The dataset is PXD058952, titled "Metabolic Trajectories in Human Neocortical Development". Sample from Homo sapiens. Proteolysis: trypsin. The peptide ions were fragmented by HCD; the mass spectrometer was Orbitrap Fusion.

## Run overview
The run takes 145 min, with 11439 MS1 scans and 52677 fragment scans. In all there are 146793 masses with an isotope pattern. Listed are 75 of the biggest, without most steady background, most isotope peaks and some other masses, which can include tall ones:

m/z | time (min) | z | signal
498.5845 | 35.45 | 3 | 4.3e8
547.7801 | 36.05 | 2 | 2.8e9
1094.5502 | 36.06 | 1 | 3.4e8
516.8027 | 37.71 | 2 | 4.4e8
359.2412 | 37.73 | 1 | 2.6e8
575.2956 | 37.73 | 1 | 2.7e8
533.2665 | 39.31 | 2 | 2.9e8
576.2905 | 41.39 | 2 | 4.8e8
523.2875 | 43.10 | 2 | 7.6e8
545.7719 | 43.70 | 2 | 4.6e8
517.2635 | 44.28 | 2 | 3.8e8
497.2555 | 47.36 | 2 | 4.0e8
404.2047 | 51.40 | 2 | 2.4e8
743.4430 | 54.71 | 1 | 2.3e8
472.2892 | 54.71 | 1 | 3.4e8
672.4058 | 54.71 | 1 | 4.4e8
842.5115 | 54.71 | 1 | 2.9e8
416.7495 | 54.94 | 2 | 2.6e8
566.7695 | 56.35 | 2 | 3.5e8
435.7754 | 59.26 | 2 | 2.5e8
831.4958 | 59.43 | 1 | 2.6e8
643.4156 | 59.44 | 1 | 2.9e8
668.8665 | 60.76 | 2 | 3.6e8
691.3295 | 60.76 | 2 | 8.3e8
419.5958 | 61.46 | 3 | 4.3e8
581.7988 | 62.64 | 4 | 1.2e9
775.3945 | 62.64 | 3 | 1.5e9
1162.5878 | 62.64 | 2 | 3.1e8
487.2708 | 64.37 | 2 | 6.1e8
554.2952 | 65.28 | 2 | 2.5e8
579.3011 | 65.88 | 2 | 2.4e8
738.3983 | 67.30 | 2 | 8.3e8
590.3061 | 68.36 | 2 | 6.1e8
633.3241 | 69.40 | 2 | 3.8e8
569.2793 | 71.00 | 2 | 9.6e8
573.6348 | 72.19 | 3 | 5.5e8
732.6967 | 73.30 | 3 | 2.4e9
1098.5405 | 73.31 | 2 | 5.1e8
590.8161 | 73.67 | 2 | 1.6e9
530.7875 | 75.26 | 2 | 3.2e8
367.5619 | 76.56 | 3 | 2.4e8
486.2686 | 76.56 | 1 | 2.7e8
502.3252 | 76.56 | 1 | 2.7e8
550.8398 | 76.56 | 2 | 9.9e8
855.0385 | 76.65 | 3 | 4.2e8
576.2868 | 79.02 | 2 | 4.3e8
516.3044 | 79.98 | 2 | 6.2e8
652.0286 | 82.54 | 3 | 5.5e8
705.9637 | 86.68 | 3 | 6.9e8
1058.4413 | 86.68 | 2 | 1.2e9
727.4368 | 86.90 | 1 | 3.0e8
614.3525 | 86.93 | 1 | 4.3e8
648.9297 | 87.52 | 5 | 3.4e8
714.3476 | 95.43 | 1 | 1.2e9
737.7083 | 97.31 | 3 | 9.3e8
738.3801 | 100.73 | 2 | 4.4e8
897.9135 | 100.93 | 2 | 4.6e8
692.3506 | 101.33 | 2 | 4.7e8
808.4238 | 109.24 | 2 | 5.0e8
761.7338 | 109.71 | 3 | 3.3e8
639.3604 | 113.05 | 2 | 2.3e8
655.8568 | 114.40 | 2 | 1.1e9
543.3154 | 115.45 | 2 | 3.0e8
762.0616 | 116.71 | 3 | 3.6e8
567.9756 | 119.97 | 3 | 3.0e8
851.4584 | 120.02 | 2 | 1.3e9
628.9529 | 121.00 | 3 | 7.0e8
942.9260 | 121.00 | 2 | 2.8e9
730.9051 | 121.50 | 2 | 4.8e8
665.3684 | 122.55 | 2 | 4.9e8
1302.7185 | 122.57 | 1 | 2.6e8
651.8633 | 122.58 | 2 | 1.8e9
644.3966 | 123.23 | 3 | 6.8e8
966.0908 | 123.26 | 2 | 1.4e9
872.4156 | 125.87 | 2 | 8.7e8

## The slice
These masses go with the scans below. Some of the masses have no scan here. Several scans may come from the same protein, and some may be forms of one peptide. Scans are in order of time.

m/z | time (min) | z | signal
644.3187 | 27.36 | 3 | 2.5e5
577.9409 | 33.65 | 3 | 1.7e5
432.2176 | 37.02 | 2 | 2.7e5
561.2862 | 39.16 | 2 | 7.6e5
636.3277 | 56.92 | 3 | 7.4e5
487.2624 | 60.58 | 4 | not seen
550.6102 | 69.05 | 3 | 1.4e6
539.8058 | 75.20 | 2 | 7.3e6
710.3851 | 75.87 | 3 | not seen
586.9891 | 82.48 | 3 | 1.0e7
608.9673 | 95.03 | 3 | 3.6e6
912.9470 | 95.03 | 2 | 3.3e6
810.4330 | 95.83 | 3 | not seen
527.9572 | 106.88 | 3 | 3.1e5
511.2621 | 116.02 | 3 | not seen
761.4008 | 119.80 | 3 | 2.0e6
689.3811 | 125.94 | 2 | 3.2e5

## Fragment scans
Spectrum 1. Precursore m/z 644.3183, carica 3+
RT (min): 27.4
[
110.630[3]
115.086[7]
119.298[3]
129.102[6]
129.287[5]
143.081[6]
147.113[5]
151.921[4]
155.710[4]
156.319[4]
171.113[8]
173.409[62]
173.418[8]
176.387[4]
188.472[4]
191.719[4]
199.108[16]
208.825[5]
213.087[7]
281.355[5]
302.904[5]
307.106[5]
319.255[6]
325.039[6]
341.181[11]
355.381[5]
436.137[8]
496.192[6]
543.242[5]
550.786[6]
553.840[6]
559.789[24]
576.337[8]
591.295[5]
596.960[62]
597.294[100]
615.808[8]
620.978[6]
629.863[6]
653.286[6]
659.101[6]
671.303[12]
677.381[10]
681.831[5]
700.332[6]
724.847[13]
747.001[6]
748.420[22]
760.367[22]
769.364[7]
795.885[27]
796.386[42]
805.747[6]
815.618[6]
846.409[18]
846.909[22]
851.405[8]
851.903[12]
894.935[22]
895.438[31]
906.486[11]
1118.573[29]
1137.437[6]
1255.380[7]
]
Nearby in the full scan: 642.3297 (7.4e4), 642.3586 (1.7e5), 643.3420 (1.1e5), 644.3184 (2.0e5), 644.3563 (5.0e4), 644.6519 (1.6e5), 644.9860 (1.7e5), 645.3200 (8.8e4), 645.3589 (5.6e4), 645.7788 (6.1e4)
Candidate peptides:
#1 AAPTAASDQPDSAATTEKAK - 0.99
Source protein: Partner of Y14 and mago (PYM1, Q9BRP8)
Fragment matches:
  115.086 a2
  129.102 y1-H2O
  143.081 b2
  147.113 y1
  341.181 b4
  543.242 PTAASD internal
  550.786 y11-H2O^2
  559.789 y11^2
  576.337 y5
  596.960 y18^3
  597.294 y18^3 isotope
  677.381 y6
  724.847 y14^2
  748.420 y7
  760.367 y15^2
  795.885 y16^2
  796.386 y16^2 isotope
  846.409 y17^2
  846.909 y17^2 isotope
  894.935 y18^2
  895.438 y18^2 isotope
  906.486 y9
  1118.573 y11

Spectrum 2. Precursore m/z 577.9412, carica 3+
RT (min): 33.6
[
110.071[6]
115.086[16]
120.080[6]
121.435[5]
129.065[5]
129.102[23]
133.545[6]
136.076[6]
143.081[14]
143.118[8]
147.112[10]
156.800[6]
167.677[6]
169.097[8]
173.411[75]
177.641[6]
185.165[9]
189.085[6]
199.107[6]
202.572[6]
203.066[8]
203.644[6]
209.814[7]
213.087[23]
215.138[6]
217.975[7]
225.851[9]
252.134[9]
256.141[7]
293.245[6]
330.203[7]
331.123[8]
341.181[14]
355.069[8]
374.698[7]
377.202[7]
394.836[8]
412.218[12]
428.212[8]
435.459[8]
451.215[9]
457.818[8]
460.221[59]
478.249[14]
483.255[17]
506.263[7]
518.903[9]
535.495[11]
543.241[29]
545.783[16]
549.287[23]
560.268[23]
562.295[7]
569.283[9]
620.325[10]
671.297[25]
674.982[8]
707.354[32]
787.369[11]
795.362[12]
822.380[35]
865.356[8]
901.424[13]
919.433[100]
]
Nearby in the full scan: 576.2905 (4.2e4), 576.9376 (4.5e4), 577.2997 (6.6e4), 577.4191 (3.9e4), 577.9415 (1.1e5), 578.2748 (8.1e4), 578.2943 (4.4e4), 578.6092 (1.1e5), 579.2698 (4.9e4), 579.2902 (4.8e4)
Against scan 1, this peptide measures about 199.13 Da lighter. Recurring here: scan 1's b2, b4 and y1. Shifted by that mass: scan 1's y5 to 377.202 (y3 here), y6 to 478.249 (y4 here), y7 to 549.287 (y5 here), y9 to 707.354 (y7 here), y11 to 919.433 (y9 here).
Candidate peptides:
#1 AAPTAASDQPDSAATTEK - 0.99
Source protein: Partner of Y14 and mago (PYM1, Q9BRP8)
Fragment matches:
  115.086 a2
  129.102 y1-H2O
  143.081 b2
  147.112 y1
  169.097 AP internal
  199.107 PT internal
  203.066 SD internal
  213.087 PD internal
  331.123 SDQ internal
  341.181 b4
  377.202 y3
  412.218 b5
  428.212 PTAAS internal
  451.215 y9-H2O^2
  460.221 y9^2
  478.249 y4
  483.255 b6
  543.241 PTAASD internal
  549.287 y5
  620.325 y6
  707.354 y7
  795.362 y16^2
  822.380 y8
  901.424 y9-H2O
  919.433 y9

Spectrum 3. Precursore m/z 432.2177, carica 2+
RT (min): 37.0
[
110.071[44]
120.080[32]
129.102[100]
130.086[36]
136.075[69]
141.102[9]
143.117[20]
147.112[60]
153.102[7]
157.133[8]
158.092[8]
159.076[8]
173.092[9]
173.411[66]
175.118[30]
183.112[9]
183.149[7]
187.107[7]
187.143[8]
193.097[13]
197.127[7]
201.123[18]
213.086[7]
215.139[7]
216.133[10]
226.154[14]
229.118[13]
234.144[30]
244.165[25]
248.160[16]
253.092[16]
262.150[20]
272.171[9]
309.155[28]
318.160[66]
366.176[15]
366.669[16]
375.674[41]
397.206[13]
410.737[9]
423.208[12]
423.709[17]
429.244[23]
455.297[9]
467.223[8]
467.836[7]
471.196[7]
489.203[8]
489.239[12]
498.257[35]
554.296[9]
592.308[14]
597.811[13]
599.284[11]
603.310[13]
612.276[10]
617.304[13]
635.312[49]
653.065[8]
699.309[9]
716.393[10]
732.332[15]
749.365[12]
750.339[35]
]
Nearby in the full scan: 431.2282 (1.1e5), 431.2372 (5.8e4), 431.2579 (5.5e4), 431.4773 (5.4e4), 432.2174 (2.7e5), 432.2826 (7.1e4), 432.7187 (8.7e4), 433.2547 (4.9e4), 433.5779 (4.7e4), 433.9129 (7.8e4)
Candidate peptides:
#1 LDHTYSK - 0.99
Source protein: Actin-like protein 6B (ACTL6B, O94805)
Fragment matches:
  110.071 immonium H
  129.102 y1-H2O
  130.086 y1-NH3
  136.075 immonium Y
  147.112 y1
  201.123 a2
  216.133 y2-H2O
  229.118 b2
  234.144 y2
  253.092 DH internal
  309.155 y5-H2O^2
  318.160 y5^2
  366.176 b3
  366.669 y6-H2O^2
  375.674 y6^2
  397.206 y3
  423.208 precursor-H2O^2
  467.223 b4
  498.257 y4
  612.276 b5-H2O
  617.304 y5-H2O
  635.312 y5
  699.309 b6-H2O
  732.332 y6-H2O
  750.339 y6

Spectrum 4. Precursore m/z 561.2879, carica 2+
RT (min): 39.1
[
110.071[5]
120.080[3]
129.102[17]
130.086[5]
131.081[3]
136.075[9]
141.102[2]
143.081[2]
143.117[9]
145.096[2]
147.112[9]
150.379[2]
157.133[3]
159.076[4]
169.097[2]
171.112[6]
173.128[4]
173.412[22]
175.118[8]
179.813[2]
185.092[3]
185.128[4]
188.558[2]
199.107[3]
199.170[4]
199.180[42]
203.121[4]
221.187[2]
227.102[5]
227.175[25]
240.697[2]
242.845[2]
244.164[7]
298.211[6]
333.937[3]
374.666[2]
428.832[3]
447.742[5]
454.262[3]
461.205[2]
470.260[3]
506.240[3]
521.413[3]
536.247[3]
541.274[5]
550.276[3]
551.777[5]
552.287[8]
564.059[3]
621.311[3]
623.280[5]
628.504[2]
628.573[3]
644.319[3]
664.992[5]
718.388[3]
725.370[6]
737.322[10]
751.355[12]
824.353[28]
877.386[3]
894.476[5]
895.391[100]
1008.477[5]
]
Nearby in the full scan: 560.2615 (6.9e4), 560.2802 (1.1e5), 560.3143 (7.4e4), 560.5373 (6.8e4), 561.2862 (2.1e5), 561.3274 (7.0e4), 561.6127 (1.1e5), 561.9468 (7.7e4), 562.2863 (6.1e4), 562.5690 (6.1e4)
Candidate peptides:
#1 LIASNSTMER - 0.99
Source protein: Actin-like protein 6B (ACTL6B, O94805)
Fragment matches:
  131.081 AS-CO internal
  157.133 IA-CO internal
  159.076 AS internal
  175.118 y1
  185.128 IA internal
  199.180 a2
  227.175 b2
  298.211 b3
  536.247 y4
  623.280 y5
  737.322 y6
  824.353 y7
  877.386 y8-H2O
  895.391 y8
  1008.477 y9

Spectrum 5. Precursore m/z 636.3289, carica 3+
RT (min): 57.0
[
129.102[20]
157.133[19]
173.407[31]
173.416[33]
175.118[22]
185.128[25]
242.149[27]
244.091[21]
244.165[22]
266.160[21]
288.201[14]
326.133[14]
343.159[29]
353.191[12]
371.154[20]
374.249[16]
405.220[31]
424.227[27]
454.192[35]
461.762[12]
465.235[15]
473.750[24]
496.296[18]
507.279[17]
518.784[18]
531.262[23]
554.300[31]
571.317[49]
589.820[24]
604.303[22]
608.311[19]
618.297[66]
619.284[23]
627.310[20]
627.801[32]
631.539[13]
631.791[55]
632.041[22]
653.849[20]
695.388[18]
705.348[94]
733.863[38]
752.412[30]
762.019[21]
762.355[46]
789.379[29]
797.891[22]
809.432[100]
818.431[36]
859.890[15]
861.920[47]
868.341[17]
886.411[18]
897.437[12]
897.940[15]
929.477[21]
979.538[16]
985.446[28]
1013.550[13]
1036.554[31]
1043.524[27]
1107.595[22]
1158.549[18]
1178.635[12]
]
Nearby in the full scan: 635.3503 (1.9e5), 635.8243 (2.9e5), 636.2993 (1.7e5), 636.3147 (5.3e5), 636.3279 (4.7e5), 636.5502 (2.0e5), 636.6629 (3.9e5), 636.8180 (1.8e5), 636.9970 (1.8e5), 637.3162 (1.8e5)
Candidate peptides:
#1 LAGAQC[Carbamidomethyl]QAAGGLGGGAAHALR - 0.99
Source protein: Neurogenic differentiation factor 2 (NEUROD2, Q15784)
Fragment matches:
  157.133 a2
  175.118 y1
  185.128 b2
  242.149 b3
  288.201 y2
  405.220 y9^2
  461.762 y10^2
  496.296 y4
  518.784 y12^2
  554.300 y13^2
  589.820 y14^2
  653.849 y15^2
  695.388 y7
  733.863 y16^2
  752.412 y8
  789.379 y17-NH3^2
  797.891 y17^2
  809.432 y9
  861.920 y19^2
  897.437 y20^2
  897.940 y20^2 isotope
  979.538 y11
  985.446 b11
  1036.554 y12
  1107.595 y13
  1178.635 y14

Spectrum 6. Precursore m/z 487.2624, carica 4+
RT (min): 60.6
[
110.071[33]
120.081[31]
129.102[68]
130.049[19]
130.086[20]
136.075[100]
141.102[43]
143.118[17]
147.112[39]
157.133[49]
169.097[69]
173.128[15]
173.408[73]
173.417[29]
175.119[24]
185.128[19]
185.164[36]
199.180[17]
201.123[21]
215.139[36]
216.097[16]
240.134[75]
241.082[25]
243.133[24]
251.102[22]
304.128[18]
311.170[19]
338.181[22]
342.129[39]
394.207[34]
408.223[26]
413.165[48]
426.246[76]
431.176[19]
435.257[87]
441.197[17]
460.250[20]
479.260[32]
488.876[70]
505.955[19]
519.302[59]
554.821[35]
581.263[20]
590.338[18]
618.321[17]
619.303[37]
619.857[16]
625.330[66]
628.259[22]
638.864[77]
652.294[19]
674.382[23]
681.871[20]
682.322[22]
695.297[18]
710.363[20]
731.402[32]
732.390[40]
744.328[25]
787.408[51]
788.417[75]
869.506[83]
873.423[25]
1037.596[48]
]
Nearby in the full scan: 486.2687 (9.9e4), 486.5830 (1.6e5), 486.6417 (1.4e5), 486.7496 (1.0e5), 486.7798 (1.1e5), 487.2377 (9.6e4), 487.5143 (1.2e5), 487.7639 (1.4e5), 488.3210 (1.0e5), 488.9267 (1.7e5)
Candidate peptides:
#1 [Acetyl]-SETAPAAPAAPAPAEKTPVK - 0.90
Source protein: Histone H1.4 (H1-4, P10412)
Fragment matches:
  129.102 y1-H2O
  130.049 b1
  130.086 y1-NH3
  147.112 y1
  240.134 APA internal
  241.082 b2-H2O
  311.170 APAA internal
  342.129 b3-H2O
  408.223 PAAPA internal
  413.165 b4-H2O
  426.246 y13^3
  431.176 b4
  435.257 y8^2
  479.260 PAAPAA internal
  505.955 y16^3
  519.302 y10^2
  554.821 y11^2
  590.338 y12^2
  638.864 y13^2
  652.294 b7-H2O
  674.382 y14^2
  869.506 y8
  1037.596 y10

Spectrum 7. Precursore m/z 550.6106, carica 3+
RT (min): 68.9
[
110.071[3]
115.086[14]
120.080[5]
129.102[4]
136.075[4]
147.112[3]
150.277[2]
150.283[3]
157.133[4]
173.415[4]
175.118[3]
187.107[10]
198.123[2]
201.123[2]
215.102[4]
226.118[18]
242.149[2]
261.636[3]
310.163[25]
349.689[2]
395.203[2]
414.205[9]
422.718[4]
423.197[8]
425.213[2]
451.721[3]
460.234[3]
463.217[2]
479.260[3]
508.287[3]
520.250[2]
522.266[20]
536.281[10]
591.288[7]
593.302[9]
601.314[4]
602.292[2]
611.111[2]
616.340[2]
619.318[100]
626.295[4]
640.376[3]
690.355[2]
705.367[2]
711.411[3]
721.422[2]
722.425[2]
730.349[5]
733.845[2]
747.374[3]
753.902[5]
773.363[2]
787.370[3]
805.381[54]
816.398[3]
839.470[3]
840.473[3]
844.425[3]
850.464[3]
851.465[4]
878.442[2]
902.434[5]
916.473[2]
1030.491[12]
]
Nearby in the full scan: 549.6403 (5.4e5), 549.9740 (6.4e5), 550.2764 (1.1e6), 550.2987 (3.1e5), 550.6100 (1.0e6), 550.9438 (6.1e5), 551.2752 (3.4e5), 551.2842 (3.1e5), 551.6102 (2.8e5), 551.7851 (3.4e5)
Candidate peptides: no peptide assigned

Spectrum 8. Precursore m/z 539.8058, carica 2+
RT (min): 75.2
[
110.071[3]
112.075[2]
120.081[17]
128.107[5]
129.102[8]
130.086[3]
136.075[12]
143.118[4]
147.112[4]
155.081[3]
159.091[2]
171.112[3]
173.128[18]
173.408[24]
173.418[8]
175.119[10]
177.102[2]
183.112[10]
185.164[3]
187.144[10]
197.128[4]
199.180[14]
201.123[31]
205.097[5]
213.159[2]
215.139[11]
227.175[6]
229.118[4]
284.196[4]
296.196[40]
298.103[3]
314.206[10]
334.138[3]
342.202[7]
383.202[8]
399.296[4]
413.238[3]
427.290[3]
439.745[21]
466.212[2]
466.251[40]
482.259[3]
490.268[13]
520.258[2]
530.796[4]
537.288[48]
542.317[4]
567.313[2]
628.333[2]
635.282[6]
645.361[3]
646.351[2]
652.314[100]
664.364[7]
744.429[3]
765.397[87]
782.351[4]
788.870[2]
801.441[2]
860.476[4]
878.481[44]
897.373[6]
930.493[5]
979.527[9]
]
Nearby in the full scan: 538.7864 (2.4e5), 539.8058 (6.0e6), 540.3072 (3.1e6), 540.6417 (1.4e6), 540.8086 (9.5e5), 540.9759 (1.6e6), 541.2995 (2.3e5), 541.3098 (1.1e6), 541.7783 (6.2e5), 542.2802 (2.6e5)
Candidate peptides:
#1 VTIIDAPGHR - 0.99
Source protein: Elongation factor 1-alpha 1 (EEF1A1, P68104) (or a close relative)
Fragment matches:
  110.071 immonium H
  155.081 PG internal
  173.128 a2
  175.119 y1
  183.112 b2-H2O
  187.144 TI-CO internal
  197.128 TI-H2O internal
  199.180 II-CO internal
  201.123 b2
  215.139 TI internal
  227.175 II internal
  229.118 ID internal
  296.196 b3-H2O
  314.206 b3
  342.202 IID internal
  383.202 y7^2
  399.296 a4
  413.238 IIDA internal
  427.290 b4
  439.745 y8^2
  466.251 y4
  490.268 y9^2
  520.258 y5-NH3
  530.796 precursor-H2O^2
  537.288 y5
  542.317 b5
  635.282 y6-NH3
  652.314 y6
  765.397 y7
  860.476 y8-H2O
  878.481 y8
  979.527 y9

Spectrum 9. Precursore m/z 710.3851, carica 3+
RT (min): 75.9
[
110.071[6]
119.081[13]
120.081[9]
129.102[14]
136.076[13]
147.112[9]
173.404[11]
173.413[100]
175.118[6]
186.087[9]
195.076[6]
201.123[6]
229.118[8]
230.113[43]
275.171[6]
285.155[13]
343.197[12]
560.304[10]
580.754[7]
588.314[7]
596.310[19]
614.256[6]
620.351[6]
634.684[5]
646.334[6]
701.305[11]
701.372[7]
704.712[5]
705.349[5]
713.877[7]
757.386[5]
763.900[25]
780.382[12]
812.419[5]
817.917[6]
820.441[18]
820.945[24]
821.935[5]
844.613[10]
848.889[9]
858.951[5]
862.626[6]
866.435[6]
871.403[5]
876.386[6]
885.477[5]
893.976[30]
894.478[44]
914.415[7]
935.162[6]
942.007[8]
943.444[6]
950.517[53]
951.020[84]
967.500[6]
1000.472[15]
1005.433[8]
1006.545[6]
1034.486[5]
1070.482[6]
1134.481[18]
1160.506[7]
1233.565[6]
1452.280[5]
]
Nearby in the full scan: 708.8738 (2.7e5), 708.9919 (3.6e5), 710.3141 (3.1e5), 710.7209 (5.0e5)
Candidate peptides:
#1 TQLFLTNQRPEIQPTTNK - 0.90
Source protein: Zinc finger protein ZFPM2 (ZFPM2, Q8WW38)
Fragment matches:
  120.081 immonium F
  129.102 y1-H2O
  147.112 y1
  230.113 b2
  343.197 b3
  560.304 y5
  704.712 precursor-NH3^3
  763.900 y13^2
  820.441 y14^2
  820.945 y14^2 isotope
  893.976 y15^2
  894.478 y15^2 isotope
  942.007 y16-NH3^2
  950.517 y16^2
  951.020 y16^2 isotope

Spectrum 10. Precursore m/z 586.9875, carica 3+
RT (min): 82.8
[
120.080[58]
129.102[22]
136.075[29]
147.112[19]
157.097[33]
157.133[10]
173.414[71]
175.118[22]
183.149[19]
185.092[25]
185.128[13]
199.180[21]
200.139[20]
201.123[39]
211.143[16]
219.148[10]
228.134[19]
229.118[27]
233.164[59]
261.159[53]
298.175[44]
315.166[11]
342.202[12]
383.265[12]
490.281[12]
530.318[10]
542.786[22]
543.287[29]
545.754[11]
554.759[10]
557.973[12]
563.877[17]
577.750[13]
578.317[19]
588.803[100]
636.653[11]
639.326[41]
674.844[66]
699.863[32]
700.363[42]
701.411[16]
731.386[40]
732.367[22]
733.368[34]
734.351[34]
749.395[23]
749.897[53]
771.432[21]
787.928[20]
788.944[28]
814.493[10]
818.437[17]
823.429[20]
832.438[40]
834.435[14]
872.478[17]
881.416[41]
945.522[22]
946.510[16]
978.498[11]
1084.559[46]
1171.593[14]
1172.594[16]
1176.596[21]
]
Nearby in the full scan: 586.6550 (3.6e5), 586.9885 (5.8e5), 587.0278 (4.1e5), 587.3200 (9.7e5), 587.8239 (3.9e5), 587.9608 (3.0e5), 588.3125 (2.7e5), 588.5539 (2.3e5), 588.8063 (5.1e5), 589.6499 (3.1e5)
Candidate peptides:
#1 SPLIATPTFVADKDGAR - 0.99
Source protein: Nuclear receptor subfamily 2 group C member 2 (NR2C2, P49116)
Fragment matches:
  120.080 immonium F
  157.097 a2
  175.118 y1
  185.092 b2
  298.175 b3
  315.166 ADK internal
  557.973 y16^3
  588.803 y11^2
  639.326 y12^2
  674.844 y13^2
  731.386 y14^2
  732.367 y7
  787.928 y15^2
  978.498 y9
  1176.596 y11
Probably co-isolated: IFVGGLSPDTPEEKIR/3 at m/z 586.66, with b2 261.159, y6 771.432, y7 872.478, b11 1084.559, y10 1171.593

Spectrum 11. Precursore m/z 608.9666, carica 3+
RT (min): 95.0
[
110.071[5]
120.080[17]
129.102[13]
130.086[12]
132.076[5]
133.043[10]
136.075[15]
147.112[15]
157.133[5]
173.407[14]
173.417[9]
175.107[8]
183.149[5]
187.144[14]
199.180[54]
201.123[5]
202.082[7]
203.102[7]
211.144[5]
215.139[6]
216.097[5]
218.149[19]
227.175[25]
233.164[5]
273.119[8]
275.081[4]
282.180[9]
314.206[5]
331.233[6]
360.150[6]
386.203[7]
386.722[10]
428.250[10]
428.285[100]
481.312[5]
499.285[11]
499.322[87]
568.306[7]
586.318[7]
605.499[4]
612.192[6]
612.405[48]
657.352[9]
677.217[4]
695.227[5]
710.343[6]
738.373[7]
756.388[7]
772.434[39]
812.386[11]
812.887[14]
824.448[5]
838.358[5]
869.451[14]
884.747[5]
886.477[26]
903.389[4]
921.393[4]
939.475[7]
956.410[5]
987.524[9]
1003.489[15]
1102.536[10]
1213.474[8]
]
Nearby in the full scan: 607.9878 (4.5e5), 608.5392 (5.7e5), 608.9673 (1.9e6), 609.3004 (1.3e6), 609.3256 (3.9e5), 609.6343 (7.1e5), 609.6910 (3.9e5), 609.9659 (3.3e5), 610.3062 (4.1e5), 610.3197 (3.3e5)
Candidate peptides:
#1 IISNASC[Trioxidation]TTNC[Carbamidomethyl]LAPLAK - 0.90
Source protein: Glyceraldehyde-3-phosphate dehydrogenase (GAPDH, P04406)
Fragment matches:
  129.102 y1-H2O
  130.086 y1-NH3
  133.043 immonium C(cam)
  147.112 y1
  175.107 TT-CO internal
  183.149 PL-CO internal
  199.180 a2
  201.123 y2-NH3
  202.082 SN internal
  203.102 TT internal
  211.144 PL internal
  216.097 TN internal
  218.149 y2
  227.175 b2
  273.119 SNA internal
  275.081 NC[Carbamidomethyl] internal
  282.180 LAP internal
  314.206 b3
  331.233 y3
  360.150 SNAS internal
  386.203 ISNA internal
  386.722 y7^2
  428.250 b4
  428.285 y4
  499.285 b5
  499.322 y5
  568.306 b6-H2O
  586.318 b6
  612.405 y6
  772.434 y7
  838.358 b8
  869.451 y8-NH3
  886.477 y8
  921.393 b9-H2O
  987.524 y9
  1213.474 b11

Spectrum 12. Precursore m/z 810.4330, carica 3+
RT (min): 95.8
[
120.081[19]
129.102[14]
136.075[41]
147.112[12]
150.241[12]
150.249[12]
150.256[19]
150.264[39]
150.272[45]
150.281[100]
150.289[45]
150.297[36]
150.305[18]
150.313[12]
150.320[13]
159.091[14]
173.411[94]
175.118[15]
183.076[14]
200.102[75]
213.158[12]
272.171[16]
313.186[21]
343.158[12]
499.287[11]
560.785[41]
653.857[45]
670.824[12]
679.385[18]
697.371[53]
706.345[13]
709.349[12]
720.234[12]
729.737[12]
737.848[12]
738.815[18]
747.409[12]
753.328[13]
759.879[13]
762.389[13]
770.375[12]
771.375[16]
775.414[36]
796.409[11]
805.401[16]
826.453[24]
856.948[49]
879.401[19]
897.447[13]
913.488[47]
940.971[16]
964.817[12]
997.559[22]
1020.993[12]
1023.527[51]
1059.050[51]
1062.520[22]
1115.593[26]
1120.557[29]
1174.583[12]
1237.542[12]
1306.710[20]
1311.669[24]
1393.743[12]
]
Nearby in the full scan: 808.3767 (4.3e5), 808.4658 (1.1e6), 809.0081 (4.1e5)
Candidate peptides:
#1 AQIAGYLYGVSPPDNPQVK[Methyl]EIR - 0.30
Source protein: Pre-mRNA-processing-splicing factor 8 (PRPF8, Q6P2Q9), if the peptide is right
Fragment matches:
  136.075 immonium Y
  175.118 y1
  183.076 b2-NH3
  200.102 b2
  313.186 b3
  499.287 y8^2
  653.857 y11^2
  697.371 y12^2
  775.414 y14^2
  856.948 y15^2
  913.488 y16^2
  1023.527 y18^2
  1059.050 y19^2
  1115.593 y20^2
  1306.710 y11
  1393.743 y12

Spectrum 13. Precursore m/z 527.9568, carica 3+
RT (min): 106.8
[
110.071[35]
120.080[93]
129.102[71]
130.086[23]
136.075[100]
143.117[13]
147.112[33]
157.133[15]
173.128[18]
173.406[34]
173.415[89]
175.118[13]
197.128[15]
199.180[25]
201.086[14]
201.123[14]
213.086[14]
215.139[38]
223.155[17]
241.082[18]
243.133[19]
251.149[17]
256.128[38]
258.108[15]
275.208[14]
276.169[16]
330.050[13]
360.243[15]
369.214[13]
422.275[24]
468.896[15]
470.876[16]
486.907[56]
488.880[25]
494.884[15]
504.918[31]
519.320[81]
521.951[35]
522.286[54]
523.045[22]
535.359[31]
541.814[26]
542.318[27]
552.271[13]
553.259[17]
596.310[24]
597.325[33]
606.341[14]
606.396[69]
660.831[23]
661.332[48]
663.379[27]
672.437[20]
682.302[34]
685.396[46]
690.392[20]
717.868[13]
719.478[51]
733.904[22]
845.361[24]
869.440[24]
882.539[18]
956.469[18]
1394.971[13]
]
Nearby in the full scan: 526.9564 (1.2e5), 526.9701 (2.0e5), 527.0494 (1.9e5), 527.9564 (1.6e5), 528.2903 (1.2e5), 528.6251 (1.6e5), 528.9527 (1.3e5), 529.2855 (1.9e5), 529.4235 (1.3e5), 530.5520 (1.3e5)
Candidate peptides:
#1 QELEAEYLAIFKK - 0.99
Source protein: Sorting nexin-6 (SNX6, Q9UNH7) (or a close relative)
Fragment matches:
  120.080 immonium F
  129.102 y1-H2O
  130.086 y1-NH3
  136.075 immonium Y
  147.112 y1
  241.082 b2-NH3
  258.108 b2
  275.208 y2
  360.243 y6^2
  422.275 y3
  521.951 precursor-H2O^3
  522.286 precursor-H2O^3 isotope
  535.359 y4
  541.814 y9^2
  542.318 y9^2 isotope
  553.259 b5-H2O
  597.325 y10-H2O^2
  606.341 y10^2
  606.396 y5
  682.302 b6-H2O
  719.478 y6
  845.361 b7-H2O
  882.539 y7

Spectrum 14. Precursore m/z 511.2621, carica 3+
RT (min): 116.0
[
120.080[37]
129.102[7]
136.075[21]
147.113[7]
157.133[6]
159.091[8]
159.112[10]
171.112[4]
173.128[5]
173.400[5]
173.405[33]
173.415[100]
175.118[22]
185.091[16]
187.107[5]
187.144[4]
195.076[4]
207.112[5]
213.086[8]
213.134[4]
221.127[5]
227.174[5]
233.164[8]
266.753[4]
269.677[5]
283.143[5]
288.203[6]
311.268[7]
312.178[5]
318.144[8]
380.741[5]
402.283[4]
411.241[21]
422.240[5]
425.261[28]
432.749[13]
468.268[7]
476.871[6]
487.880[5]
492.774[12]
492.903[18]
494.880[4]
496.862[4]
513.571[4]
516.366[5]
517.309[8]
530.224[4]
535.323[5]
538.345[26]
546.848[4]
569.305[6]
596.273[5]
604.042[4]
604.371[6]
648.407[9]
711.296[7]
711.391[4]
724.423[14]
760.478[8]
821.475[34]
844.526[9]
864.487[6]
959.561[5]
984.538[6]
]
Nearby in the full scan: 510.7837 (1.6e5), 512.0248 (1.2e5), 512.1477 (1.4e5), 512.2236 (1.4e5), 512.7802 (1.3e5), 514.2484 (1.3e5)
Candidate peptides:
#1 DPSTFYPWLIHR - 0.99
Source protein: Homeobox protein EMX2 (EMX2, Q04743)
Fragment matches:
  120.080 immonium F
  136.075 immonium Y
  159.091 immonium W
  175.118 y1
  185.091 a2
  195.076 b2-H2O
  213.086 b2
  213.134 y3^2
  227.174 LI internal
  269.677 y4^2
  312.178 y2
  411.241 y6^2
  425.261 y3
  492.774 y7^2
  530.224 b5-H2O
  538.345 y4
  596.273 PSTFY internal
  711.296 b6
  724.423 y5
  821.475 y6
  984.538 y7

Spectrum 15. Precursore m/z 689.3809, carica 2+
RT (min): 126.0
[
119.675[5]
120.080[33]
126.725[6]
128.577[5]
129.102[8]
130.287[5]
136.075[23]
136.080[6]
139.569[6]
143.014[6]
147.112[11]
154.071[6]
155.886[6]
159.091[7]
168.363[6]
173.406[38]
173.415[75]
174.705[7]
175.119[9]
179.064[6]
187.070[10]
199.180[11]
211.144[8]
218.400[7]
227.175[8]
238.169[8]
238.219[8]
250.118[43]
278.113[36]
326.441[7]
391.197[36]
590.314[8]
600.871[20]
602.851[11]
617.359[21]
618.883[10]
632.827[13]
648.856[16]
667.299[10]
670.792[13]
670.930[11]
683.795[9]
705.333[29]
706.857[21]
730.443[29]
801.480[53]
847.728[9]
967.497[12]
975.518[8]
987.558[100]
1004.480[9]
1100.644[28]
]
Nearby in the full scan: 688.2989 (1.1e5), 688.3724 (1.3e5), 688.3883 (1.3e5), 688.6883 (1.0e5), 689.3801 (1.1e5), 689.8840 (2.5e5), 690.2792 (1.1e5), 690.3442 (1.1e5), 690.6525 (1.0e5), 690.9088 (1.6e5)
Candidate peptides:
#1 NYIWALSEILR - 0.99
Source protein: Neurogenic differentiation factor 2 (NEUROD2, Q15784) (or a close relative)
Fragment matches:
  136.075 immonium Y
  159.091 immonium W
  175.119 y1
  199.180 IL-CO internal
  227.175 IL internal
  250.118 a2
  278.113 b2
  391.197 b3
  617.359 y5
  730.443 y6
  801.480 y7
  987.558 y8
  1100.644 y9

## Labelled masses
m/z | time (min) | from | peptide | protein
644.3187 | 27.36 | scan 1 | AAPTAASDQPDSAATTEKAK | PYM1
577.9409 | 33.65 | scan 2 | AAPTAASDQPDSAATTEK | PYM1
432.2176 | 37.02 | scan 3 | LDHTYSK | ACTL6B
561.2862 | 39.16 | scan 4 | LIASNSTMER | ACTL6B
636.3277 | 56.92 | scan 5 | LAGAQC[Carbamidomethyl]QAAGGLGGGAAHALR | NEUROD2
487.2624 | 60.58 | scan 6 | [Acetyl]-SETAPAAPAAPAPAEKTPVK | H1-4
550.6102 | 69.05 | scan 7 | unknown | -
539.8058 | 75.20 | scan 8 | VTIIDAPGHR | EEF1A1 (or a close relative)
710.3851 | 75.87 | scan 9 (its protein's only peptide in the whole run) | TQLFLTNQRPEIQPTTNK | ZFPM2 (rests on one peptide)
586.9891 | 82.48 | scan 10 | SPLIATPTFVADKDGAR | NR2C2
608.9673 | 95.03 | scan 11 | IISNASC[Trioxidation]TTNC[Carbamidomethyl]LAPLAK | GAPDH
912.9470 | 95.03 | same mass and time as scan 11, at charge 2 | IISNASC[Trioxidation]TTNC[Carbamidomethyl]LAPLAK | GAPDH
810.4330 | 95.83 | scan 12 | AQIAGYLYGVSPPDNPQVK[Methyl]EIR (only a guess) | PRPF8, if the peptide is right
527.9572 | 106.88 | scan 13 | QELEAEYLAIFKK | SNX6 (or a close relative)
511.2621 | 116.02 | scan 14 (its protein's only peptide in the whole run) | DPSTFYPWLIHR | EMX2 (rests on one peptide)
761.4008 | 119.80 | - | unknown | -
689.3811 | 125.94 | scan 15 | NYIWALSEILR | NEUROD2 (or a close relative)

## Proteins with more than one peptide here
- Scans 1 and 2: 2 peptides of Partner of Y14 and mago (PYM1, Q9BRP8). These scans cover residues 133-152 of its 204 residues.
- Scans 3 and 4: 2 peptides of Actin-like protein 6B (ACTL6B, O94805). These scans cover residues 100-106 and 377-386 of its 426 residues.
- Scans 5 and 15: 2 peptides of Neurogenic differentiation factor 2 (NEUROD2, Q15784). These scans cover residues 168-178 and 246-266 of its 382 residues. 1 of the peptides could also come from a close relative.